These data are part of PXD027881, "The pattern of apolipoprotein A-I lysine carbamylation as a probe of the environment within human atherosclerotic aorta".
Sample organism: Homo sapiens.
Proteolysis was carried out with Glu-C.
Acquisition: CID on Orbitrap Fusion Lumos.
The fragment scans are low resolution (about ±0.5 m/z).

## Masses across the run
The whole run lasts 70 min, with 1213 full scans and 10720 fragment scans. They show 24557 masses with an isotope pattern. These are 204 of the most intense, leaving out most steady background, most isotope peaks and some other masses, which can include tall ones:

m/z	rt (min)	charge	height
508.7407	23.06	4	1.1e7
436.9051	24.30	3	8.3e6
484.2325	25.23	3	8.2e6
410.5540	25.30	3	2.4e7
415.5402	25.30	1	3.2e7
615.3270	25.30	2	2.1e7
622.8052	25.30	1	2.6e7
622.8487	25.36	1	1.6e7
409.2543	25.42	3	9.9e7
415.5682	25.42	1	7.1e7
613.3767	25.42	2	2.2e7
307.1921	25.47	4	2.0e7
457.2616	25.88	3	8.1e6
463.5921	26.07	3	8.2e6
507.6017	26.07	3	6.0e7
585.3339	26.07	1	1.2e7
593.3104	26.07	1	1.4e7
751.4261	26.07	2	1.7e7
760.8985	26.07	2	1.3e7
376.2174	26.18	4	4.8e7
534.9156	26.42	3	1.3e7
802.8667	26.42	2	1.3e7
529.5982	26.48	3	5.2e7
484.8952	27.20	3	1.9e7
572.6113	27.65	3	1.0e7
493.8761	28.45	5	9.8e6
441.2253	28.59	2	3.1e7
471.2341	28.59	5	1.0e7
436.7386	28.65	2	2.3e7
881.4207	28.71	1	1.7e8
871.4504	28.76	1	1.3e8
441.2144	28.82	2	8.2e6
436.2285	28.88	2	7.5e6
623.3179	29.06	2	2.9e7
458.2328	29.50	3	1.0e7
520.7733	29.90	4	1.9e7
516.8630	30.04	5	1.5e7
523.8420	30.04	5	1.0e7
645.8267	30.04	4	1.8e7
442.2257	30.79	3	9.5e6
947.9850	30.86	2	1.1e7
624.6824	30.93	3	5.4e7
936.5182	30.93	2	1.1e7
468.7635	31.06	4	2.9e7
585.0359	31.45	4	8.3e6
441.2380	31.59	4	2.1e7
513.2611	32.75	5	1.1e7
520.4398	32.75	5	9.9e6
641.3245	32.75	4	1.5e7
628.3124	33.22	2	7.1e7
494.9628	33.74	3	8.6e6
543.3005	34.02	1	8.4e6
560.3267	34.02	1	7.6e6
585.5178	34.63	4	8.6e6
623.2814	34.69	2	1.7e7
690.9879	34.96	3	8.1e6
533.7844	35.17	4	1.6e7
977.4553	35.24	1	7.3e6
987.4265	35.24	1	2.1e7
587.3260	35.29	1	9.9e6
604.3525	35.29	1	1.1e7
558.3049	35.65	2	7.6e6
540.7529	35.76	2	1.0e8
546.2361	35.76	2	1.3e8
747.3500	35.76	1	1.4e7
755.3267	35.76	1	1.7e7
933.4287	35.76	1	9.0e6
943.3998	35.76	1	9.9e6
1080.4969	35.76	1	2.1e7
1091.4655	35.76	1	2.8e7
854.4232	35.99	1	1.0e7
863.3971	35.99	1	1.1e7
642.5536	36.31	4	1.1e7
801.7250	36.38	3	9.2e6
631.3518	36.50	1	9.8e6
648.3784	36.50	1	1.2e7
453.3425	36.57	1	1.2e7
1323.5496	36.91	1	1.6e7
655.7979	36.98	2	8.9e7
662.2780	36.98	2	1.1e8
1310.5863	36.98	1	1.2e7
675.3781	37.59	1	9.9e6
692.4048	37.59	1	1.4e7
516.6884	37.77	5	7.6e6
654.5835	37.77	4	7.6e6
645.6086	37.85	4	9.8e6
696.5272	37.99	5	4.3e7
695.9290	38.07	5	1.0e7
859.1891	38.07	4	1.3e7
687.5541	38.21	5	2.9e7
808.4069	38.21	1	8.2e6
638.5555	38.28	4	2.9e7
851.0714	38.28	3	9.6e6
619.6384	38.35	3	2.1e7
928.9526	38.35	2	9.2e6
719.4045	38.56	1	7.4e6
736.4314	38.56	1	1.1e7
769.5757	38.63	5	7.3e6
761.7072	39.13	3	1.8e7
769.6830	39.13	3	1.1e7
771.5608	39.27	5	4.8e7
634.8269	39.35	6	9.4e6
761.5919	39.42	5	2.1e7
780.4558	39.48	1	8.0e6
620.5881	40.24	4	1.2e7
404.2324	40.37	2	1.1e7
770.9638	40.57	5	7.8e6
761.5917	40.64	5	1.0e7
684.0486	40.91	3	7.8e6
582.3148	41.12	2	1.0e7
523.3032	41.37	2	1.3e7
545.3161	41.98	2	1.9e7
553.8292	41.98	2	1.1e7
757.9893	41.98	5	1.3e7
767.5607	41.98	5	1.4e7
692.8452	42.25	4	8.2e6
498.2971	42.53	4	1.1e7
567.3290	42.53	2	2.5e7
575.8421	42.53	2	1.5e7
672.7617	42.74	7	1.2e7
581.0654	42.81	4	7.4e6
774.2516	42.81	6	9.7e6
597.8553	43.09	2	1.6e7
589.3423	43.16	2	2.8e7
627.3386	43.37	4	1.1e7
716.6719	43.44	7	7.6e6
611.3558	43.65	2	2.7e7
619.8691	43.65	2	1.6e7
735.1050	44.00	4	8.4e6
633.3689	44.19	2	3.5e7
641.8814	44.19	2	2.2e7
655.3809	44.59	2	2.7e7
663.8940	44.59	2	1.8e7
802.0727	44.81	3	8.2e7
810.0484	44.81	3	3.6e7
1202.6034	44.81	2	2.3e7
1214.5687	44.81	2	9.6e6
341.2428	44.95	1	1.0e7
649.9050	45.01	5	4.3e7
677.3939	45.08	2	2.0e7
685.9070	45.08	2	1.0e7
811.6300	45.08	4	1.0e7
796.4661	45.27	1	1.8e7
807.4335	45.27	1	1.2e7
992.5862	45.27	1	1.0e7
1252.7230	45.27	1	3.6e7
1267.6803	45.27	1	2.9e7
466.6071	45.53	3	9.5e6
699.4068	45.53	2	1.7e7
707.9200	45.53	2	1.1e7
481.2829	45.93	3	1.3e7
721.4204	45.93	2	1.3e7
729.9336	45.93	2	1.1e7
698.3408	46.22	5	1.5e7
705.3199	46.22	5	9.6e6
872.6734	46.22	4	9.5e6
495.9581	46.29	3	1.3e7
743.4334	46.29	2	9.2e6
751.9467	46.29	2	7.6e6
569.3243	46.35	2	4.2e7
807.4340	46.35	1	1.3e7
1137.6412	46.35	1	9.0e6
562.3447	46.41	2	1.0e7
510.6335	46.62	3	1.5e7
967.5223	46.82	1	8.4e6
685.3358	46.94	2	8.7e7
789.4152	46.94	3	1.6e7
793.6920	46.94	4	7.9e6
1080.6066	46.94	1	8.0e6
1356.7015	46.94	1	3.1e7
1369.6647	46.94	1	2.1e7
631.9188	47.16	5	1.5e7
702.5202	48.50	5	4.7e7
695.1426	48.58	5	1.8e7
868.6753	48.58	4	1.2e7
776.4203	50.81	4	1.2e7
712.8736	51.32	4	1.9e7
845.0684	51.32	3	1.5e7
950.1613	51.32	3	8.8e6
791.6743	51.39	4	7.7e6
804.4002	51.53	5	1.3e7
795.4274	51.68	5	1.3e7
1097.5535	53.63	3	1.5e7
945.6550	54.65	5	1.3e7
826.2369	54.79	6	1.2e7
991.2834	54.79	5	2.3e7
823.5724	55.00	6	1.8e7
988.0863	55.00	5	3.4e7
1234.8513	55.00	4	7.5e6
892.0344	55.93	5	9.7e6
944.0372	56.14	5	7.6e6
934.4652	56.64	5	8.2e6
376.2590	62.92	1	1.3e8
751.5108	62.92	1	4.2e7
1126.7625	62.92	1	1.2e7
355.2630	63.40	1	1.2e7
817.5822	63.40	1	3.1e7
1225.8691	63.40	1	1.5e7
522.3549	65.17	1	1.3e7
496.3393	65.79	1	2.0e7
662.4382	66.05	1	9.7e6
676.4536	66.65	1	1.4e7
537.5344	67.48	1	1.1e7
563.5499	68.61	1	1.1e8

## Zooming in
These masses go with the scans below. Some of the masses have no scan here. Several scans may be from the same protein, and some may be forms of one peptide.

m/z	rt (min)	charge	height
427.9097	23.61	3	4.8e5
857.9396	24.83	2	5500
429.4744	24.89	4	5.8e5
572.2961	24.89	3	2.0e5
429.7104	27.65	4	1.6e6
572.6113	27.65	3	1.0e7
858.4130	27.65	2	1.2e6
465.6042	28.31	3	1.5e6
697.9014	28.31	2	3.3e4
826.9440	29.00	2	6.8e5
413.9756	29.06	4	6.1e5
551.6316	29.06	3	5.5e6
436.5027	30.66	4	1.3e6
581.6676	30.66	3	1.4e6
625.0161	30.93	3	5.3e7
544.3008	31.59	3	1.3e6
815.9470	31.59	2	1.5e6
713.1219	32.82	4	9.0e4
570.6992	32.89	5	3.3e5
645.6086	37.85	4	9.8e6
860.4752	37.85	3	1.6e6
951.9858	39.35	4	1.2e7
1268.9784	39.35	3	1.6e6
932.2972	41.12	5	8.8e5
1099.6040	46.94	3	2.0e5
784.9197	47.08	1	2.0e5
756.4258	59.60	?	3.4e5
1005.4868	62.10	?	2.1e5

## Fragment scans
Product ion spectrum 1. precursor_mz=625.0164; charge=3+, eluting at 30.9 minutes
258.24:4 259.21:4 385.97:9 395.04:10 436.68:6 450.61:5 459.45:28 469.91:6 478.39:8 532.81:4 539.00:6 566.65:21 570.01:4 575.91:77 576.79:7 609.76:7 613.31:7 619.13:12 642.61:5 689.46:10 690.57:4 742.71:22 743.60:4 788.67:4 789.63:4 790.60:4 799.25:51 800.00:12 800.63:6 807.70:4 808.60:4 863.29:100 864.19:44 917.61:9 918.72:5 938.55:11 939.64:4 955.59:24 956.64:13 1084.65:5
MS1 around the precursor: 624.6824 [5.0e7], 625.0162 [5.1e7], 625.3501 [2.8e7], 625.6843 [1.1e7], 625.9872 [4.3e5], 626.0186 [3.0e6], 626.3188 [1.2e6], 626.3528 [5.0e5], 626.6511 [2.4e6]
Peak annotations: 258.24 -> y2-H2O, 385.97 -> b6-H2O 2+, 395.04 -> b6 2+, 459.45 -> b7 2+, 478.39 -> y8 2+, 575.91 -> b14 3+, 619.13 -> parent-H2O 3+, 642.61 -> b10 2+, 689.46 -> b5, 690.57 -> b5 13C, 742.71 -> b12 2+, 788.67 -> b6, 799.25 -> b13 2+, 863.29 -> b14 2+, 917.61 -> b7, 918.72 -> b7 13C, 938.55 -> y8-NH3, 939.64 -> y8-NH3 13C, 955.59 -> y8, 956.64 -> y8 13C, 1084.65 -> y9
Proposed sequence: LYRQKVEPLRAELQE selected as M+1
Estimated confidence: confident
Source protein: Apolipoprotein A-I (APOA1, P02647)

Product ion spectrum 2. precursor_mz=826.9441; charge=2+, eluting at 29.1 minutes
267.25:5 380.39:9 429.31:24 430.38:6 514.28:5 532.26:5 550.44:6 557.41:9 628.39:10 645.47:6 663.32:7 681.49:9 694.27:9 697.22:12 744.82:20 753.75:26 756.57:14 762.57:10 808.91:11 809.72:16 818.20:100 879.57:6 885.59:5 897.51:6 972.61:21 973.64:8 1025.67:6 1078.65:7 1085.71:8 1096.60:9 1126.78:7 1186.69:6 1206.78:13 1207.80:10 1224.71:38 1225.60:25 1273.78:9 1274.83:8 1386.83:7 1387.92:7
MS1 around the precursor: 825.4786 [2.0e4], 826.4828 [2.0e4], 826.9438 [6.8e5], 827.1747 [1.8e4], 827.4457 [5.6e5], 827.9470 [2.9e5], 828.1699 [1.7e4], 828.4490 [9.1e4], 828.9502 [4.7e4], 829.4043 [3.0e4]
Peak annotations: 267.25 -> b2, 380.39 -> b3, 429.31 -> y4, 430.38 -> y4 13C, 550.44 -> b5-H2O, 557.41 -> y5, 628.39 -> y6, 663.32 -> b6-H2O, 681.49 -> b6, 694.27 -> y13 2+, 697.22 -> b13 2+, 753.75 -> b14 2+ or y14-H2O 2+, 756.57 -> y7, 762.57 -> y14 2+, 818.20 -> parent-H2O 2+, 879.57 -> b8-H2O, 885.59 -> y8, 897.51 -> b8, 972.61 -> y9, 973.64 -> y9 13C, 1025.67 -> b9, 1078.65 -> b10-H2O, 1085.71 -> y10, 1096.60 -> b10, 1186.69 -> y11, 1206.78 -> b11-H2O, 1207.80 -> b11-H2O 13C, 1224.71 -> b11, 1225.60 -> b11 13C, 1273.78 -> y12, 1274.83 -> y12 13C, 1386.83 -> y13, 1387.92 -> y13 13C
Proposed sequence: EHLSTLSEKAKPALE
Estimated confidence: confident
Source protein: Apolipoprotein A-I (APOA1, P02647)

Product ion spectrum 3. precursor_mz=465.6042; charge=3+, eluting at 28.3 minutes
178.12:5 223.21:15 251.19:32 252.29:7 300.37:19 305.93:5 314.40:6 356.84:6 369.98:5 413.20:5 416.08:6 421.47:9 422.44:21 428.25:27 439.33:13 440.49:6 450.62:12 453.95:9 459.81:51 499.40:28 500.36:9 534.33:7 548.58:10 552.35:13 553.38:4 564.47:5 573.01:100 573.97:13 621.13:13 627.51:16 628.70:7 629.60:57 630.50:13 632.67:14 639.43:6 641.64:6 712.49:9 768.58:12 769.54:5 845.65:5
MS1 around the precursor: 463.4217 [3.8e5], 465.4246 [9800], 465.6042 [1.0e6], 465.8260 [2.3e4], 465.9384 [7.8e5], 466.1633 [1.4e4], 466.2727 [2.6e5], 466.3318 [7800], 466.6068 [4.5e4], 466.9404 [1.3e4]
Peak annotations: 223.21 -> a2, 251.19 -> b2, 300.37 -> y3, 314.40 -> y6 2+, 369.98 -> y7-H2O 2+, 422.44 -> y8 2+, 428.25 -> y4, 439.33 -> b4, 459.81 -> parent-H2O 3+, 499.40 -> y5, 500.36 -> y5 13C, 534.33 -> b5-H2O, 548.58 -> b10 2+, 552.35 -> b5, 553.38 -> b5 13C, 573.01 -> y11 2+, 627.51 -> y6, 628.70 -> y6 13C, 629.60 -> y12 2+, 632.67 -> b12 2+, 639.43 -> b6, 768.58 -> b7, 769.54 -> b7 13C
Proposed sequence: HLSTLSEKAKPAL
Estimated confidence: confident
Source protein: Apolipoprotein A-I (APOA1, P02647)

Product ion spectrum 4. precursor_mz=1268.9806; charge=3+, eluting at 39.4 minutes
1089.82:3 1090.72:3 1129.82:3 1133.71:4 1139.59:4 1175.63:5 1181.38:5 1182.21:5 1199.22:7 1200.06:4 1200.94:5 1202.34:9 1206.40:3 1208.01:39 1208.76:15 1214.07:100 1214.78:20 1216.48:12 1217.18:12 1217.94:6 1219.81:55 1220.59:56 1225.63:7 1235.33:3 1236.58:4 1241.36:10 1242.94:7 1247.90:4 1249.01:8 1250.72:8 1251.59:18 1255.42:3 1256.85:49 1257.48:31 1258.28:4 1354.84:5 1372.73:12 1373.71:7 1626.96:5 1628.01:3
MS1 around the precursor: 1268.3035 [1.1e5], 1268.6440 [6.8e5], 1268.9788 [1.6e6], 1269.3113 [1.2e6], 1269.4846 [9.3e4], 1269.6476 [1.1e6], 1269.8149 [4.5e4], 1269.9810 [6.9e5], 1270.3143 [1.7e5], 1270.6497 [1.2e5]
Peak annotations: 1089.82 -> y19 2+, 1216.48 -> b21 2+ or y21-H2O 2+, 1219.81 -> b32 3+, 1372.73 -> y12, 1373.71 -> y12 13C, 1626.96 -> b14, 1628.01 -> b14 13C
Proposed sequence: LQEKLSPLGEEMRDRARAHVDALRTHLAPYSDE selected as M+1
Estimated confidence: tentative
Source protein: Apolipoprotein A-I (APOA1, P02647), if the peptide is right

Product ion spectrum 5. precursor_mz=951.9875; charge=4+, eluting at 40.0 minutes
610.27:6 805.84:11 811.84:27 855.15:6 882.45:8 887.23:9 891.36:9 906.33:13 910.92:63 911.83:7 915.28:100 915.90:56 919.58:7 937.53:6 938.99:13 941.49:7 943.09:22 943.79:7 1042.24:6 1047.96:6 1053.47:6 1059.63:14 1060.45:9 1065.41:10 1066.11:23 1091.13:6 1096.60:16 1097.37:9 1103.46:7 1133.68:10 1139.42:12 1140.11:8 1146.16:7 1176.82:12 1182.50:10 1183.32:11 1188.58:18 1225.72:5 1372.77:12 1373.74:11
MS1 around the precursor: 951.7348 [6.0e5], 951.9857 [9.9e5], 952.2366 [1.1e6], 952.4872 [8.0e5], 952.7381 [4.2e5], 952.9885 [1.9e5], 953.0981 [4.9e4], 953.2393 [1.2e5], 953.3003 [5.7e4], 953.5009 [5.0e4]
Peak annotations: 610.27 -> y5, 1188.58 -> y10, 1372.77 -> y12, 1373.74 -> y12 13C
Proposed sequence: LQEKLSPLGEEMRDRARAHVDALRTHLAPYSDE selected as M+1
Estimated confidence: tentative
Source protein: Apolipoprotein A-I (APOA1, P02647), if the peptide is right

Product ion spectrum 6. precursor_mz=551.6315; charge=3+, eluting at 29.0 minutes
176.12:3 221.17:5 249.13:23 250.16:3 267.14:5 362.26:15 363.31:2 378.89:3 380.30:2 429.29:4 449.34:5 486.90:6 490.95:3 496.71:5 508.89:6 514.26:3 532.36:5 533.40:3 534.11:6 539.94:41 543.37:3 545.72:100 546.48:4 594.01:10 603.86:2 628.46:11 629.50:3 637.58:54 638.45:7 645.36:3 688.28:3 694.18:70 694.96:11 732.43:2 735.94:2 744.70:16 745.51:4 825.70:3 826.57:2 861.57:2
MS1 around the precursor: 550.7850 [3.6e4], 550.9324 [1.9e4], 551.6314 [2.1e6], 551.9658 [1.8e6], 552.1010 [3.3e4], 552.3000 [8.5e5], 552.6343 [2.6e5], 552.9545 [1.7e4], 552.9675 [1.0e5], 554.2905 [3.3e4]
Same neutral mass as scan 2, at another charge and at about the same time. The peaks in common include that scan's b2, b3, y4, y6 and y13 2+.
Peak annotations: 249.13 -> b2-H2O, 267.14 -> b2, 362.26 -> b3-H2O, 363.31 -> b3-H2O 13C, 378.89 -> y7 2+, 380.30 -> b3, 429.29 -> y4, 486.90 -> y9 2+, 539.94 -> b10-H2O 2+, 543.37 -> y10 2+, 545.72 -> parent-H2O 3+, 594.01 -> y11 2+, 628.46 -> y6, 629.50 -> y6 13C, 637.58 -> y12 2+, 694.18 -> y13 2+, 744.70 -> b14-H2O 2+
Proposed sequence: EHLSTLSEKAKPALE
Estimated confidence: confident
Source protein: Apolipoprotein A-I (APOA1, P02647)

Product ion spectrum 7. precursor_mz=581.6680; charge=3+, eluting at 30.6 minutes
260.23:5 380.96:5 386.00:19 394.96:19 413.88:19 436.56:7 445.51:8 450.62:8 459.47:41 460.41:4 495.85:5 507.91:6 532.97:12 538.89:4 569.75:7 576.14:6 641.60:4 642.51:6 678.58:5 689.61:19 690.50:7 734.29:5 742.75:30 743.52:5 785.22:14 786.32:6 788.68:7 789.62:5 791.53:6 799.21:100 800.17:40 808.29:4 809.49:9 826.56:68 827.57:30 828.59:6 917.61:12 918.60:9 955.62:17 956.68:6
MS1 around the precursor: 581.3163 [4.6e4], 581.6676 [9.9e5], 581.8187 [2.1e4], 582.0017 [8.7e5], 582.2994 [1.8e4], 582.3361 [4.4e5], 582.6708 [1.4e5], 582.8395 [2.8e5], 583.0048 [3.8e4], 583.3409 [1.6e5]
Peak annotations: 260.23 -> y2, 386.00 -> b6-H2O 2+, 394.96 -> b6 2+ or y10 3+, 413.88 -> y7 2+, 450.62 -> b7-H2O 2+, 459.47 -> b7 2+, 507.91 -> b8 2+, 642.51 -> b10 2+, 689.61 -> b5, 690.50 -> b5 13C, 742.75 -> b12 2+, 788.68 -> b6, 799.21 -> b13 2+, 809.49 -> y7-NH3, 826.56 -> y7, 827.57 -> y7 13C, 917.61 -> b7, 955.62 -> y8, 956.68 -> y8 13C
Proposed sequence: LYRQKVEPLRAELQ
Estimated confidence: confident
Source protein: Apolipoprotein A-I (APOA1, P02647)

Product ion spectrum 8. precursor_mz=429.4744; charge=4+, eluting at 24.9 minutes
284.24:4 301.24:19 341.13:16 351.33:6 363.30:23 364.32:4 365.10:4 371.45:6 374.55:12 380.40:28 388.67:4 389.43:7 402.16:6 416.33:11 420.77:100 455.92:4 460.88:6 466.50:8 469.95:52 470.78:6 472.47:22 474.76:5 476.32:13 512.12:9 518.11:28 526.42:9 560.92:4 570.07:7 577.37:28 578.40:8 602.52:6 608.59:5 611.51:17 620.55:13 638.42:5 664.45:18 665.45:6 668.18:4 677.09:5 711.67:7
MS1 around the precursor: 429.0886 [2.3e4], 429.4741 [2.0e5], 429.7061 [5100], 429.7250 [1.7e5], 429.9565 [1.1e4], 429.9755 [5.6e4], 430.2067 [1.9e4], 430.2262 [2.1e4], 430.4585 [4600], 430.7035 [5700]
Peak annotations: 301.24 -> b2, 363.30 -> y3, 364.32 -> y3 13C, 380.40 -> y7-H2O 2+ or b10 3+, 389.43 -> y7 2+, 469.95 -> b8 2+, 476.32 -> y4, 526.42 -> b9 2+, 570.07 -> b10 2+, 577.37 -> y5, 578.40 -> y5 13C, 608.59 -> y11 2+, 611.51 -> b11-H2O 2+, 620.55 -> b11 2+, 664.45 -> y6, 665.45 -> y6 13C, 677.09 -> b12 2+
Proposed sequence: YHAKATEHLSTLSEK
Estimated confidence: confident
Source protein: Apolipoprotein A-I (APOA1, P02647)

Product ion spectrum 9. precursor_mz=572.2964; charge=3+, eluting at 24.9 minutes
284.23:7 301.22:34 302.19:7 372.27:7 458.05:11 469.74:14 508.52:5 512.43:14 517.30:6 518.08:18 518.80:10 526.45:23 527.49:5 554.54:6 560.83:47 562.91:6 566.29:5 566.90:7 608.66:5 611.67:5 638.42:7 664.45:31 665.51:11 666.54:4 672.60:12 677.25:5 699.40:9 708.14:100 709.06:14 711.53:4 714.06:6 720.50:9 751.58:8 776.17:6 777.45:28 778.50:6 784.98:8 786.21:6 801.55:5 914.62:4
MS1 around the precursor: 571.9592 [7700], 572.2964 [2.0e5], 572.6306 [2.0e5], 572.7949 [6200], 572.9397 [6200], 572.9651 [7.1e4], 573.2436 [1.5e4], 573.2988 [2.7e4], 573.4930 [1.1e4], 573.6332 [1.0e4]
Same neutral mass as scan 8, at another charge and at about the same time. The peaks in common include scan 8's b2, b8 2+, b9 2+ and y6.
Peak annotations: 301.22 -> b2, 372.27 -> b3, 458.05 -> y8 2+, 469.74 -> b8 2+, 526.45 -> b9 2+, 560.83 -> b10-H2O 2+, 664.45 -> y6, 665.51 -> y6 13C, 672.60 -> y12 2+, 708.14 -> y13 2+, 711.53 -> b13-H2O 2+, 720.50 -> b13 2+, 777.45 -> y7, 778.50 -> y7 13C, 784.98 -> b14 2+, 801.55 -> b7, 914.62 -> y8
Proposed sequence: YHAKATEHLSTLSEK
Estimated confidence: confident
Source protein: Apolipoprotein A-I (APOA1, P02647)

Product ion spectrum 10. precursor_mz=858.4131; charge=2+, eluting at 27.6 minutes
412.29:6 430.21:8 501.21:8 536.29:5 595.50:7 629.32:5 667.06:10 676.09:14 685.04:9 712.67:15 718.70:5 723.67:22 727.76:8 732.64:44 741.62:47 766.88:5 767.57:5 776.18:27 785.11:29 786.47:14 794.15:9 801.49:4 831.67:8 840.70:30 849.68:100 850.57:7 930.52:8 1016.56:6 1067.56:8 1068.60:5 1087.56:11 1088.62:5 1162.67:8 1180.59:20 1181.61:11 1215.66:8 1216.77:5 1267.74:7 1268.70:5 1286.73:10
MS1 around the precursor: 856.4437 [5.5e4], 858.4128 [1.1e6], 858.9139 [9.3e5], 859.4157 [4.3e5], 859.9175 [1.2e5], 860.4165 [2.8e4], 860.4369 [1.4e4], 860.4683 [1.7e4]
Peak annotations: 412.29 -> b3-H2O, 430.21 -> b3, 501.21 -> b4, 536.29 -> y5, 629.32 -> b5, 685.04 -> b12 2+, 712.67 -> y13 2+, 732.64 -> b13-H2O 2+, 741.62 -> b13 2+, 785.11 -> b14 2+ or y14-H2O 2+, 786.47 -> y7, 794.15 -> y14 2+, 801.49 -> b7, 849.68 -> parent-H2O 2+, 930.52 -> b8, 1016.56 -> y9, 1067.56 -> b9, 1068.60 -> b9 13C, 1087.56 -> y10, 1088.62 -> y10 13C, 1162.67 -> b10-H2O, 1180.59 -> b10, 1181.61 -> b10 13C, 1215.66 -> y11, 1216.77 -> y11 13C, 1267.74 -> b11, 1286.73 -> y12
Proposed sequence: EYHAKATEHLSTLSE
Estimated confidence: confident
Source protein: Apolipoprotein A-I (APOA1, P02647)

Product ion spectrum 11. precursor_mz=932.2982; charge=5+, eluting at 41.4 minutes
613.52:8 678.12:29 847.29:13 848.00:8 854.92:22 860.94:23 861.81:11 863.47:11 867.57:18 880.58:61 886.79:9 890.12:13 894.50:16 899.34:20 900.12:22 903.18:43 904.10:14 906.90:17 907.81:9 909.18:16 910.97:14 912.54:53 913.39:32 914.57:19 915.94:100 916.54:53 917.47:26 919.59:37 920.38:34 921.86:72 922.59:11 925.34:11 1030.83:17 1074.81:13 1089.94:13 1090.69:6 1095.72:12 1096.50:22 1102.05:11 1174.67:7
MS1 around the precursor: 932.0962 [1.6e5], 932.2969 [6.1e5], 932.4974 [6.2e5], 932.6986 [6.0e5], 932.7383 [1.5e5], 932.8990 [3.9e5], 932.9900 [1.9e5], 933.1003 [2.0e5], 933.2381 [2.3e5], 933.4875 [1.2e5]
Peak annotations: 613.52 -> y10 2+, 678.12 -> y11 2+, 909.18 -> y15 2+
Proposed sequence: KLSPLGEEM[Oxidation]RDRARAHVDALRTHLAPYSDELRQRLAARLE selected as M+1
Estimated confidence: tentative
Source protein: Apolipoprotein A-I (APOA1, P02647), if the peptide is right

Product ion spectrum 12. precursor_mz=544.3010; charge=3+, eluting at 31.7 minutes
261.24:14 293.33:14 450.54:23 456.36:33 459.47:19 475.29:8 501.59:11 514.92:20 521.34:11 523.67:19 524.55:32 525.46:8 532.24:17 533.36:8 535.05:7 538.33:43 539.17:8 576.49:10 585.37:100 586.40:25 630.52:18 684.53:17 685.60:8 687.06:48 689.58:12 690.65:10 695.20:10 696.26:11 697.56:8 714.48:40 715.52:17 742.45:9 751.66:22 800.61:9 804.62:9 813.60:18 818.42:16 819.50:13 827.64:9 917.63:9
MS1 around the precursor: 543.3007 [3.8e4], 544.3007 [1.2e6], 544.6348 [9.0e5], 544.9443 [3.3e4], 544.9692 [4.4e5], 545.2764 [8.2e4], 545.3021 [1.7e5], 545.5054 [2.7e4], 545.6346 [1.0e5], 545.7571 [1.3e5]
Peak annotations: 293.33 -> y5 2+, 450.54 -> b7-H2O 2+, 459.47 -> b7 2+, 501.59 -> y12 3+, 514.92 -> b8-H2O 2+, 538.33 -> parent-H2O 3+, 585.37 -> y5, 586.40 -> y5 13C, 695.20 -> y11 2+, 714.48 -> y6, 715.52 -> y6 13C, 742.45 -> b12 2+ or y12-H2O 2+, 751.66 -> y12 2+, 813.60 -> y7, 818.42 -> b6, 917.63 -> b7
Proposed sequence: ELYRQKVEPLRAE
Estimated confidence: confident
Source protein: Apolipoprotein A-I (APOA1, P02647)

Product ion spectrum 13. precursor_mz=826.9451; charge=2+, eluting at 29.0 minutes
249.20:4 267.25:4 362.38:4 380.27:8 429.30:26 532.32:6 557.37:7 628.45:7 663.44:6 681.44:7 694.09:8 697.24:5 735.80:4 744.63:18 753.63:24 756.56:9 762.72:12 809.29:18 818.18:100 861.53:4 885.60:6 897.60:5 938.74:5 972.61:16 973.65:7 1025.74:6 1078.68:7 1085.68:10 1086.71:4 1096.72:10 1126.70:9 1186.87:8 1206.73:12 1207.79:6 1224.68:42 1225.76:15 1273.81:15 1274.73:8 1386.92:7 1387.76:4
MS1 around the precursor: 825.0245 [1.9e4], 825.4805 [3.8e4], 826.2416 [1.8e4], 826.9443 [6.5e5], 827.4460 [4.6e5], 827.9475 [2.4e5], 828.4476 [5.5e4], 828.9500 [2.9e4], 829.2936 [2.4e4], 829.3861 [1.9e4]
Same precursor as scan 2 and at about the same time. Shared peaks include that scan's y8, y9, y10, y11, y12, y13, y13 2+ and y14 2+.
Peak annotations: 249.20 -> b2-H2O, 267.25 -> b2, 362.38 -> b3-H2O, 380.27 -> b3, 429.30 -> y4, 557.37 -> y5, 628.45 -> y6, 663.44 -> b6-H2O, 681.44 -> b6, 694.09 -> y13 2+, 744.63 -> b14-H2O 2+, 753.63 -> b14 2+ or y14-H2O 2+, 756.56 -> y7, 762.72 -> y14 2+, 818.18 -> parent-H2O 2+, 885.60 -> y8, 897.60 -> b8, 972.61 -> y9, 973.65 -> y9 13C, 1025.74 -> b9, 1078.68 -> b10-H2O, 1085.68 -> y10, 1086.71 -> y10 13C, 1096.72 -> b10, 1186.87 -> y11, 1206.73 -> b11-H2O, 1224.68 -> b11, 1225.76 -> b11 13C, 1273.81 -> y12, 1274.73 -> y12 13C, 1386.92 -> y13, 1387.76 -> y13 13C
Proposed sequence: EHLSTLSEKAKPALE
Estimated confidence: confident
Source protein: Apolipoprotein A-I (APOA1, P02647)

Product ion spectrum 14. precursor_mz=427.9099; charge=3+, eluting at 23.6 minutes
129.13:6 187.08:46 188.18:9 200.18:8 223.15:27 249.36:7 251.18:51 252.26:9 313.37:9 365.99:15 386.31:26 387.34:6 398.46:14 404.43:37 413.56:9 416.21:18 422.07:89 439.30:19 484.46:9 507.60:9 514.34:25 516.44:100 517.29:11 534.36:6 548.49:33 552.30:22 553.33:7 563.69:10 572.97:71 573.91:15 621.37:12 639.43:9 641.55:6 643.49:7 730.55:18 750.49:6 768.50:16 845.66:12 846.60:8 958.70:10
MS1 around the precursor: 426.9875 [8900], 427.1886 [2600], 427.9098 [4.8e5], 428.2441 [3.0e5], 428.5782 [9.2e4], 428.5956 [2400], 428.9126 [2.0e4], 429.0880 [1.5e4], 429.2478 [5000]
Relative to scan 3, the neutral mass is about 113.08 Da lighter. The peaks in common include scan 3's b2, b4, b5, b6, b7 and b10 2+. Moved by the same mass, divided by the ion's charge: that scan's y3 to 187.08 (y2 here), y5 to 386.31 (y4 here), y6 to 514.34 (y5 here), y11 2+ to 516.44 (y10 2+ here), y12 2+ to 572.97 (y11 2+ here).
Peak annotations: 187.08 -> y2, 223.15 -> a2, 251.18 -> b2, 313.37 -> y6-H2O 2+, 365.99 -> y7 2+ or b10 3+, 386.31 -> y4, 387.34 -> y4 13C, 398.46 -> b11 3+, 439.30 -> b4, 484.46 -> b9 2+, 514.34 -> y5, 516.44 -> y10 2+, 534.36 -> b5-H2O, 548.49 -> b10 2+, 552.30 -> b5, 553.33 -> b5 13C, 572.97 -> y11 2+, 621.37 -> b6-H2O, 639.43 -> b6, 643.49 -> y6, 730.55 -> y7, 750.49 -> b7-H2O, 768.50 -> b7
Proposed sequence: HLSTLSEKAKPA
Estimated confidence: confident
Source protein: Apolipoprotein A-I (APOA1, P02647)

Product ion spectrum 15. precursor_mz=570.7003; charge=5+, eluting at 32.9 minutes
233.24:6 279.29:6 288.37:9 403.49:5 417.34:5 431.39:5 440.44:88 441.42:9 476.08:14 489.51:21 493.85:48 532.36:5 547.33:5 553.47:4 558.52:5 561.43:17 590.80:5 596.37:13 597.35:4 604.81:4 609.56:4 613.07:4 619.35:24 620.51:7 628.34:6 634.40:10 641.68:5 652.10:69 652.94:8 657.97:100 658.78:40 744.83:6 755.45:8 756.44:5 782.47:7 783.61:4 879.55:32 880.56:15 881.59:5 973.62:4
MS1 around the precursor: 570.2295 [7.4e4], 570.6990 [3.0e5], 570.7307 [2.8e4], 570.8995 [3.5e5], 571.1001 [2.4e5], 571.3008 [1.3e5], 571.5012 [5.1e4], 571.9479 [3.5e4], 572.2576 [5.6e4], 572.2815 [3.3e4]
Peak annotations: 288.37 -> y2 or b2, 417.34 -> y3, 440.44 -> y7 2+, 476.08 -> y8 2+, 532.36 -> y4, 619.35 -> y5, 620.51 -> y5 13C, 634.40 -> b16 3+, 657.97 -> b17 3+, 782.47 -> y6, 879.55 -> y7, 880.56 -> y7 13C
Proposed sequence: MRDRARAHVDALRTHLAPYSDELR
Estimated confidence: fairly confident
Source protein: Apolipoprotein A-I (APOA1, P02647)

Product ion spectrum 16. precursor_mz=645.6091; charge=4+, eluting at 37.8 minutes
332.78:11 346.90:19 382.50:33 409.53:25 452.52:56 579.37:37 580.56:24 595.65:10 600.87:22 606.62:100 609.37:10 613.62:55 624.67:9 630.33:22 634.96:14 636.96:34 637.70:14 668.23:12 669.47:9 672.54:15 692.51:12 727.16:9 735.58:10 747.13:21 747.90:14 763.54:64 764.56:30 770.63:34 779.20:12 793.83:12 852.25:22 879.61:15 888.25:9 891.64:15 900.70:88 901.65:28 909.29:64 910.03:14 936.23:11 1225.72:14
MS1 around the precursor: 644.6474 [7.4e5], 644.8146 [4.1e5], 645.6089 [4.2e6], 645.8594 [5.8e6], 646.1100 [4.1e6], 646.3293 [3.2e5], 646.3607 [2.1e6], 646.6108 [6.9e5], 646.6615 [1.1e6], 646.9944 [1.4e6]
Peak annotations: 346.90 -> b6 2+, 382.50 -> b7 2+, 409.53 -> b11 3+, 452.52 -> y11 3+ or b12 3+, 579.37 -> b5, 606.62 -> y15 3+, 613.62 -> b11 2+, 630.33 -> y16 3+, 636.96 -> b16 3+, 672.54 -> y6, 692.51 -> b6, 735.58 -> y12 2+ or a7, 763.54 -> b7, 764.56 -> b7 13C, 779.20 -> y13 2+, 909.29 -> y15 2+, 1225.72 -> y10 or b11
Proposed sequence: ALRTHLAPYSDELRQRLAARLE
Estimated confidence: fairly confident
Source protein: Apolipoprotein A-I (APOA1, P02647)

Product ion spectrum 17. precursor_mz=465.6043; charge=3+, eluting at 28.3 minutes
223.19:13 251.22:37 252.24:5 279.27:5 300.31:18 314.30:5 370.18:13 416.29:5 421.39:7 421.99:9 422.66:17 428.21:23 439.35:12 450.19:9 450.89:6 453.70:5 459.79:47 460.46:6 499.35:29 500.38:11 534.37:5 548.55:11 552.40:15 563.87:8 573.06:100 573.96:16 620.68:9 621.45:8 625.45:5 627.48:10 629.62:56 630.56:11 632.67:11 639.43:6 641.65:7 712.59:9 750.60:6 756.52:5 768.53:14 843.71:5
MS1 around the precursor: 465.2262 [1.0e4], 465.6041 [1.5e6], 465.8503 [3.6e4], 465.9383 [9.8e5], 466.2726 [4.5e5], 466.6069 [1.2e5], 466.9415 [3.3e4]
Same precursor as scan 3 and at about the same time. Recurring here: scan 3's b12 2+, y3, y4, y5, y6, y6 2+, y11 2+ and y12 2+.
Peak annotations: 223.19 -> a2, 251.22 -> b2, 300.31 -> y3, 314.30 -> y6 2+, 421.39 -> b4-H2O, 421.99 -> b12 3+ or y8 2+, 428.21 -> y4, 439.35 -> b4, 459.79 -> parent-H2O 3+, 499.35 -> y5, 500.38 -> y5 13C, 534.37 -> b5-H2O, 548.55 -> b10 2+, 552.40 -> b5, 563.87 -> y11-H2O 2+, 573.06 -> y11 2+, 620.68 -> y12-H2O 2+, 627.48 -> y6, 629.62 -> y12 2+, 632.67 -> b12 2+, 639.43 -> b6, 756.52 -> y7, 768.53 -> b7, 843.71 -> y8
Proposed sequence: HLSTLSEKAKPAL
Estimated confidence: confident
Source protein: Apolipoprotein A-I (APOA1, P02647)

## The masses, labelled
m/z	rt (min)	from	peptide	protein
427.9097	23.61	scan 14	HLSTLSEKAKPA	APOA1
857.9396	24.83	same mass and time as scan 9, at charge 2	YHAKATEHLSTLSEK	APOA1
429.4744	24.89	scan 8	YHAKATEHLSTLSEK	APOA1
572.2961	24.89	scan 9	YHAKATEHLSTLSEK	APOA1
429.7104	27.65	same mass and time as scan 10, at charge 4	EYHAKATEHLSTLSE	APOA1
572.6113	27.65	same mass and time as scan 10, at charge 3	EYHAKATEHLSTLSE	APOA1
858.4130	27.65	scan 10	EYHAKATEHLSTLSE	APOA1
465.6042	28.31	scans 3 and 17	HLSTLSEKAKPAL	APOA1
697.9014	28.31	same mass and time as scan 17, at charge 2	HLSTLSEKAKPAL	APOA1
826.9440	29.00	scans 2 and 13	EHLSTLSEKAKPALE	APOA1
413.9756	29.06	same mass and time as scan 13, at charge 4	EHLSTLSEKAKPALE	APOA1
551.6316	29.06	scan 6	EHLSTLSEKAKPALE	APOA1
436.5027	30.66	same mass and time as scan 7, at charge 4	LYRQKVEPLRAELQ	APOA1
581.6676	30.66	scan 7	LYRQKVEPLRAELQ	APOA1
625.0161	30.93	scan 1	LYRQKVEPLRAELQE selected as M+1	APOA1
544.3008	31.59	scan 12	ELYRQKVEPLRAE	APOA1
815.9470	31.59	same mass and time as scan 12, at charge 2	ELYRQKVEPLRAE	APOA1
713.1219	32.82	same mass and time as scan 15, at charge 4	MRDRARAHVDALRTHLAPYSDELR	APOA1
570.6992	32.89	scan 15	MRDRARAHVDALRTHLAPYSDELR	APOA1
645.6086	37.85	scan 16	ALRTHLAPYSDELRQRLAARLE	APOA1
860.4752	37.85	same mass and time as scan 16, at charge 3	ALRTHLAPYSDELRQRLAARLE	APOA1
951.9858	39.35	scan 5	LQEKLSPLGEEMRDRARAHVDALRTHLAPYSDE selected as M+1 (uncertain)	APOA1, if the peptide is right
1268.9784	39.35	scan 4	LQEKLSPLGEEMRDRARAHVDALRTHLAPYSDE selected as M+1 (uncertain)	APOA1, if the peptide is right
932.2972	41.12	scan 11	KLSPLGEEM[Oxidation]RDRARAHVDALRTHLAPYSDELRQRLAARLE selected as M+1 (only a guess)	APOA1, if the peptide is right
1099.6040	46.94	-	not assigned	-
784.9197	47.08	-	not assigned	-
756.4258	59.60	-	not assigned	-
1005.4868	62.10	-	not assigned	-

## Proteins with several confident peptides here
- Scans 1, 2, 3, 6, 7, 8, 9, 10, 12, 13, 14, 15, 16 and 17: 10 peptides of Apolipoprotein A-I (APOA1, P02647). These scans cover residues 137-152, 172-203 and 215-236 of its 267 residues. Scans 4, 5 and 11 may belong here too.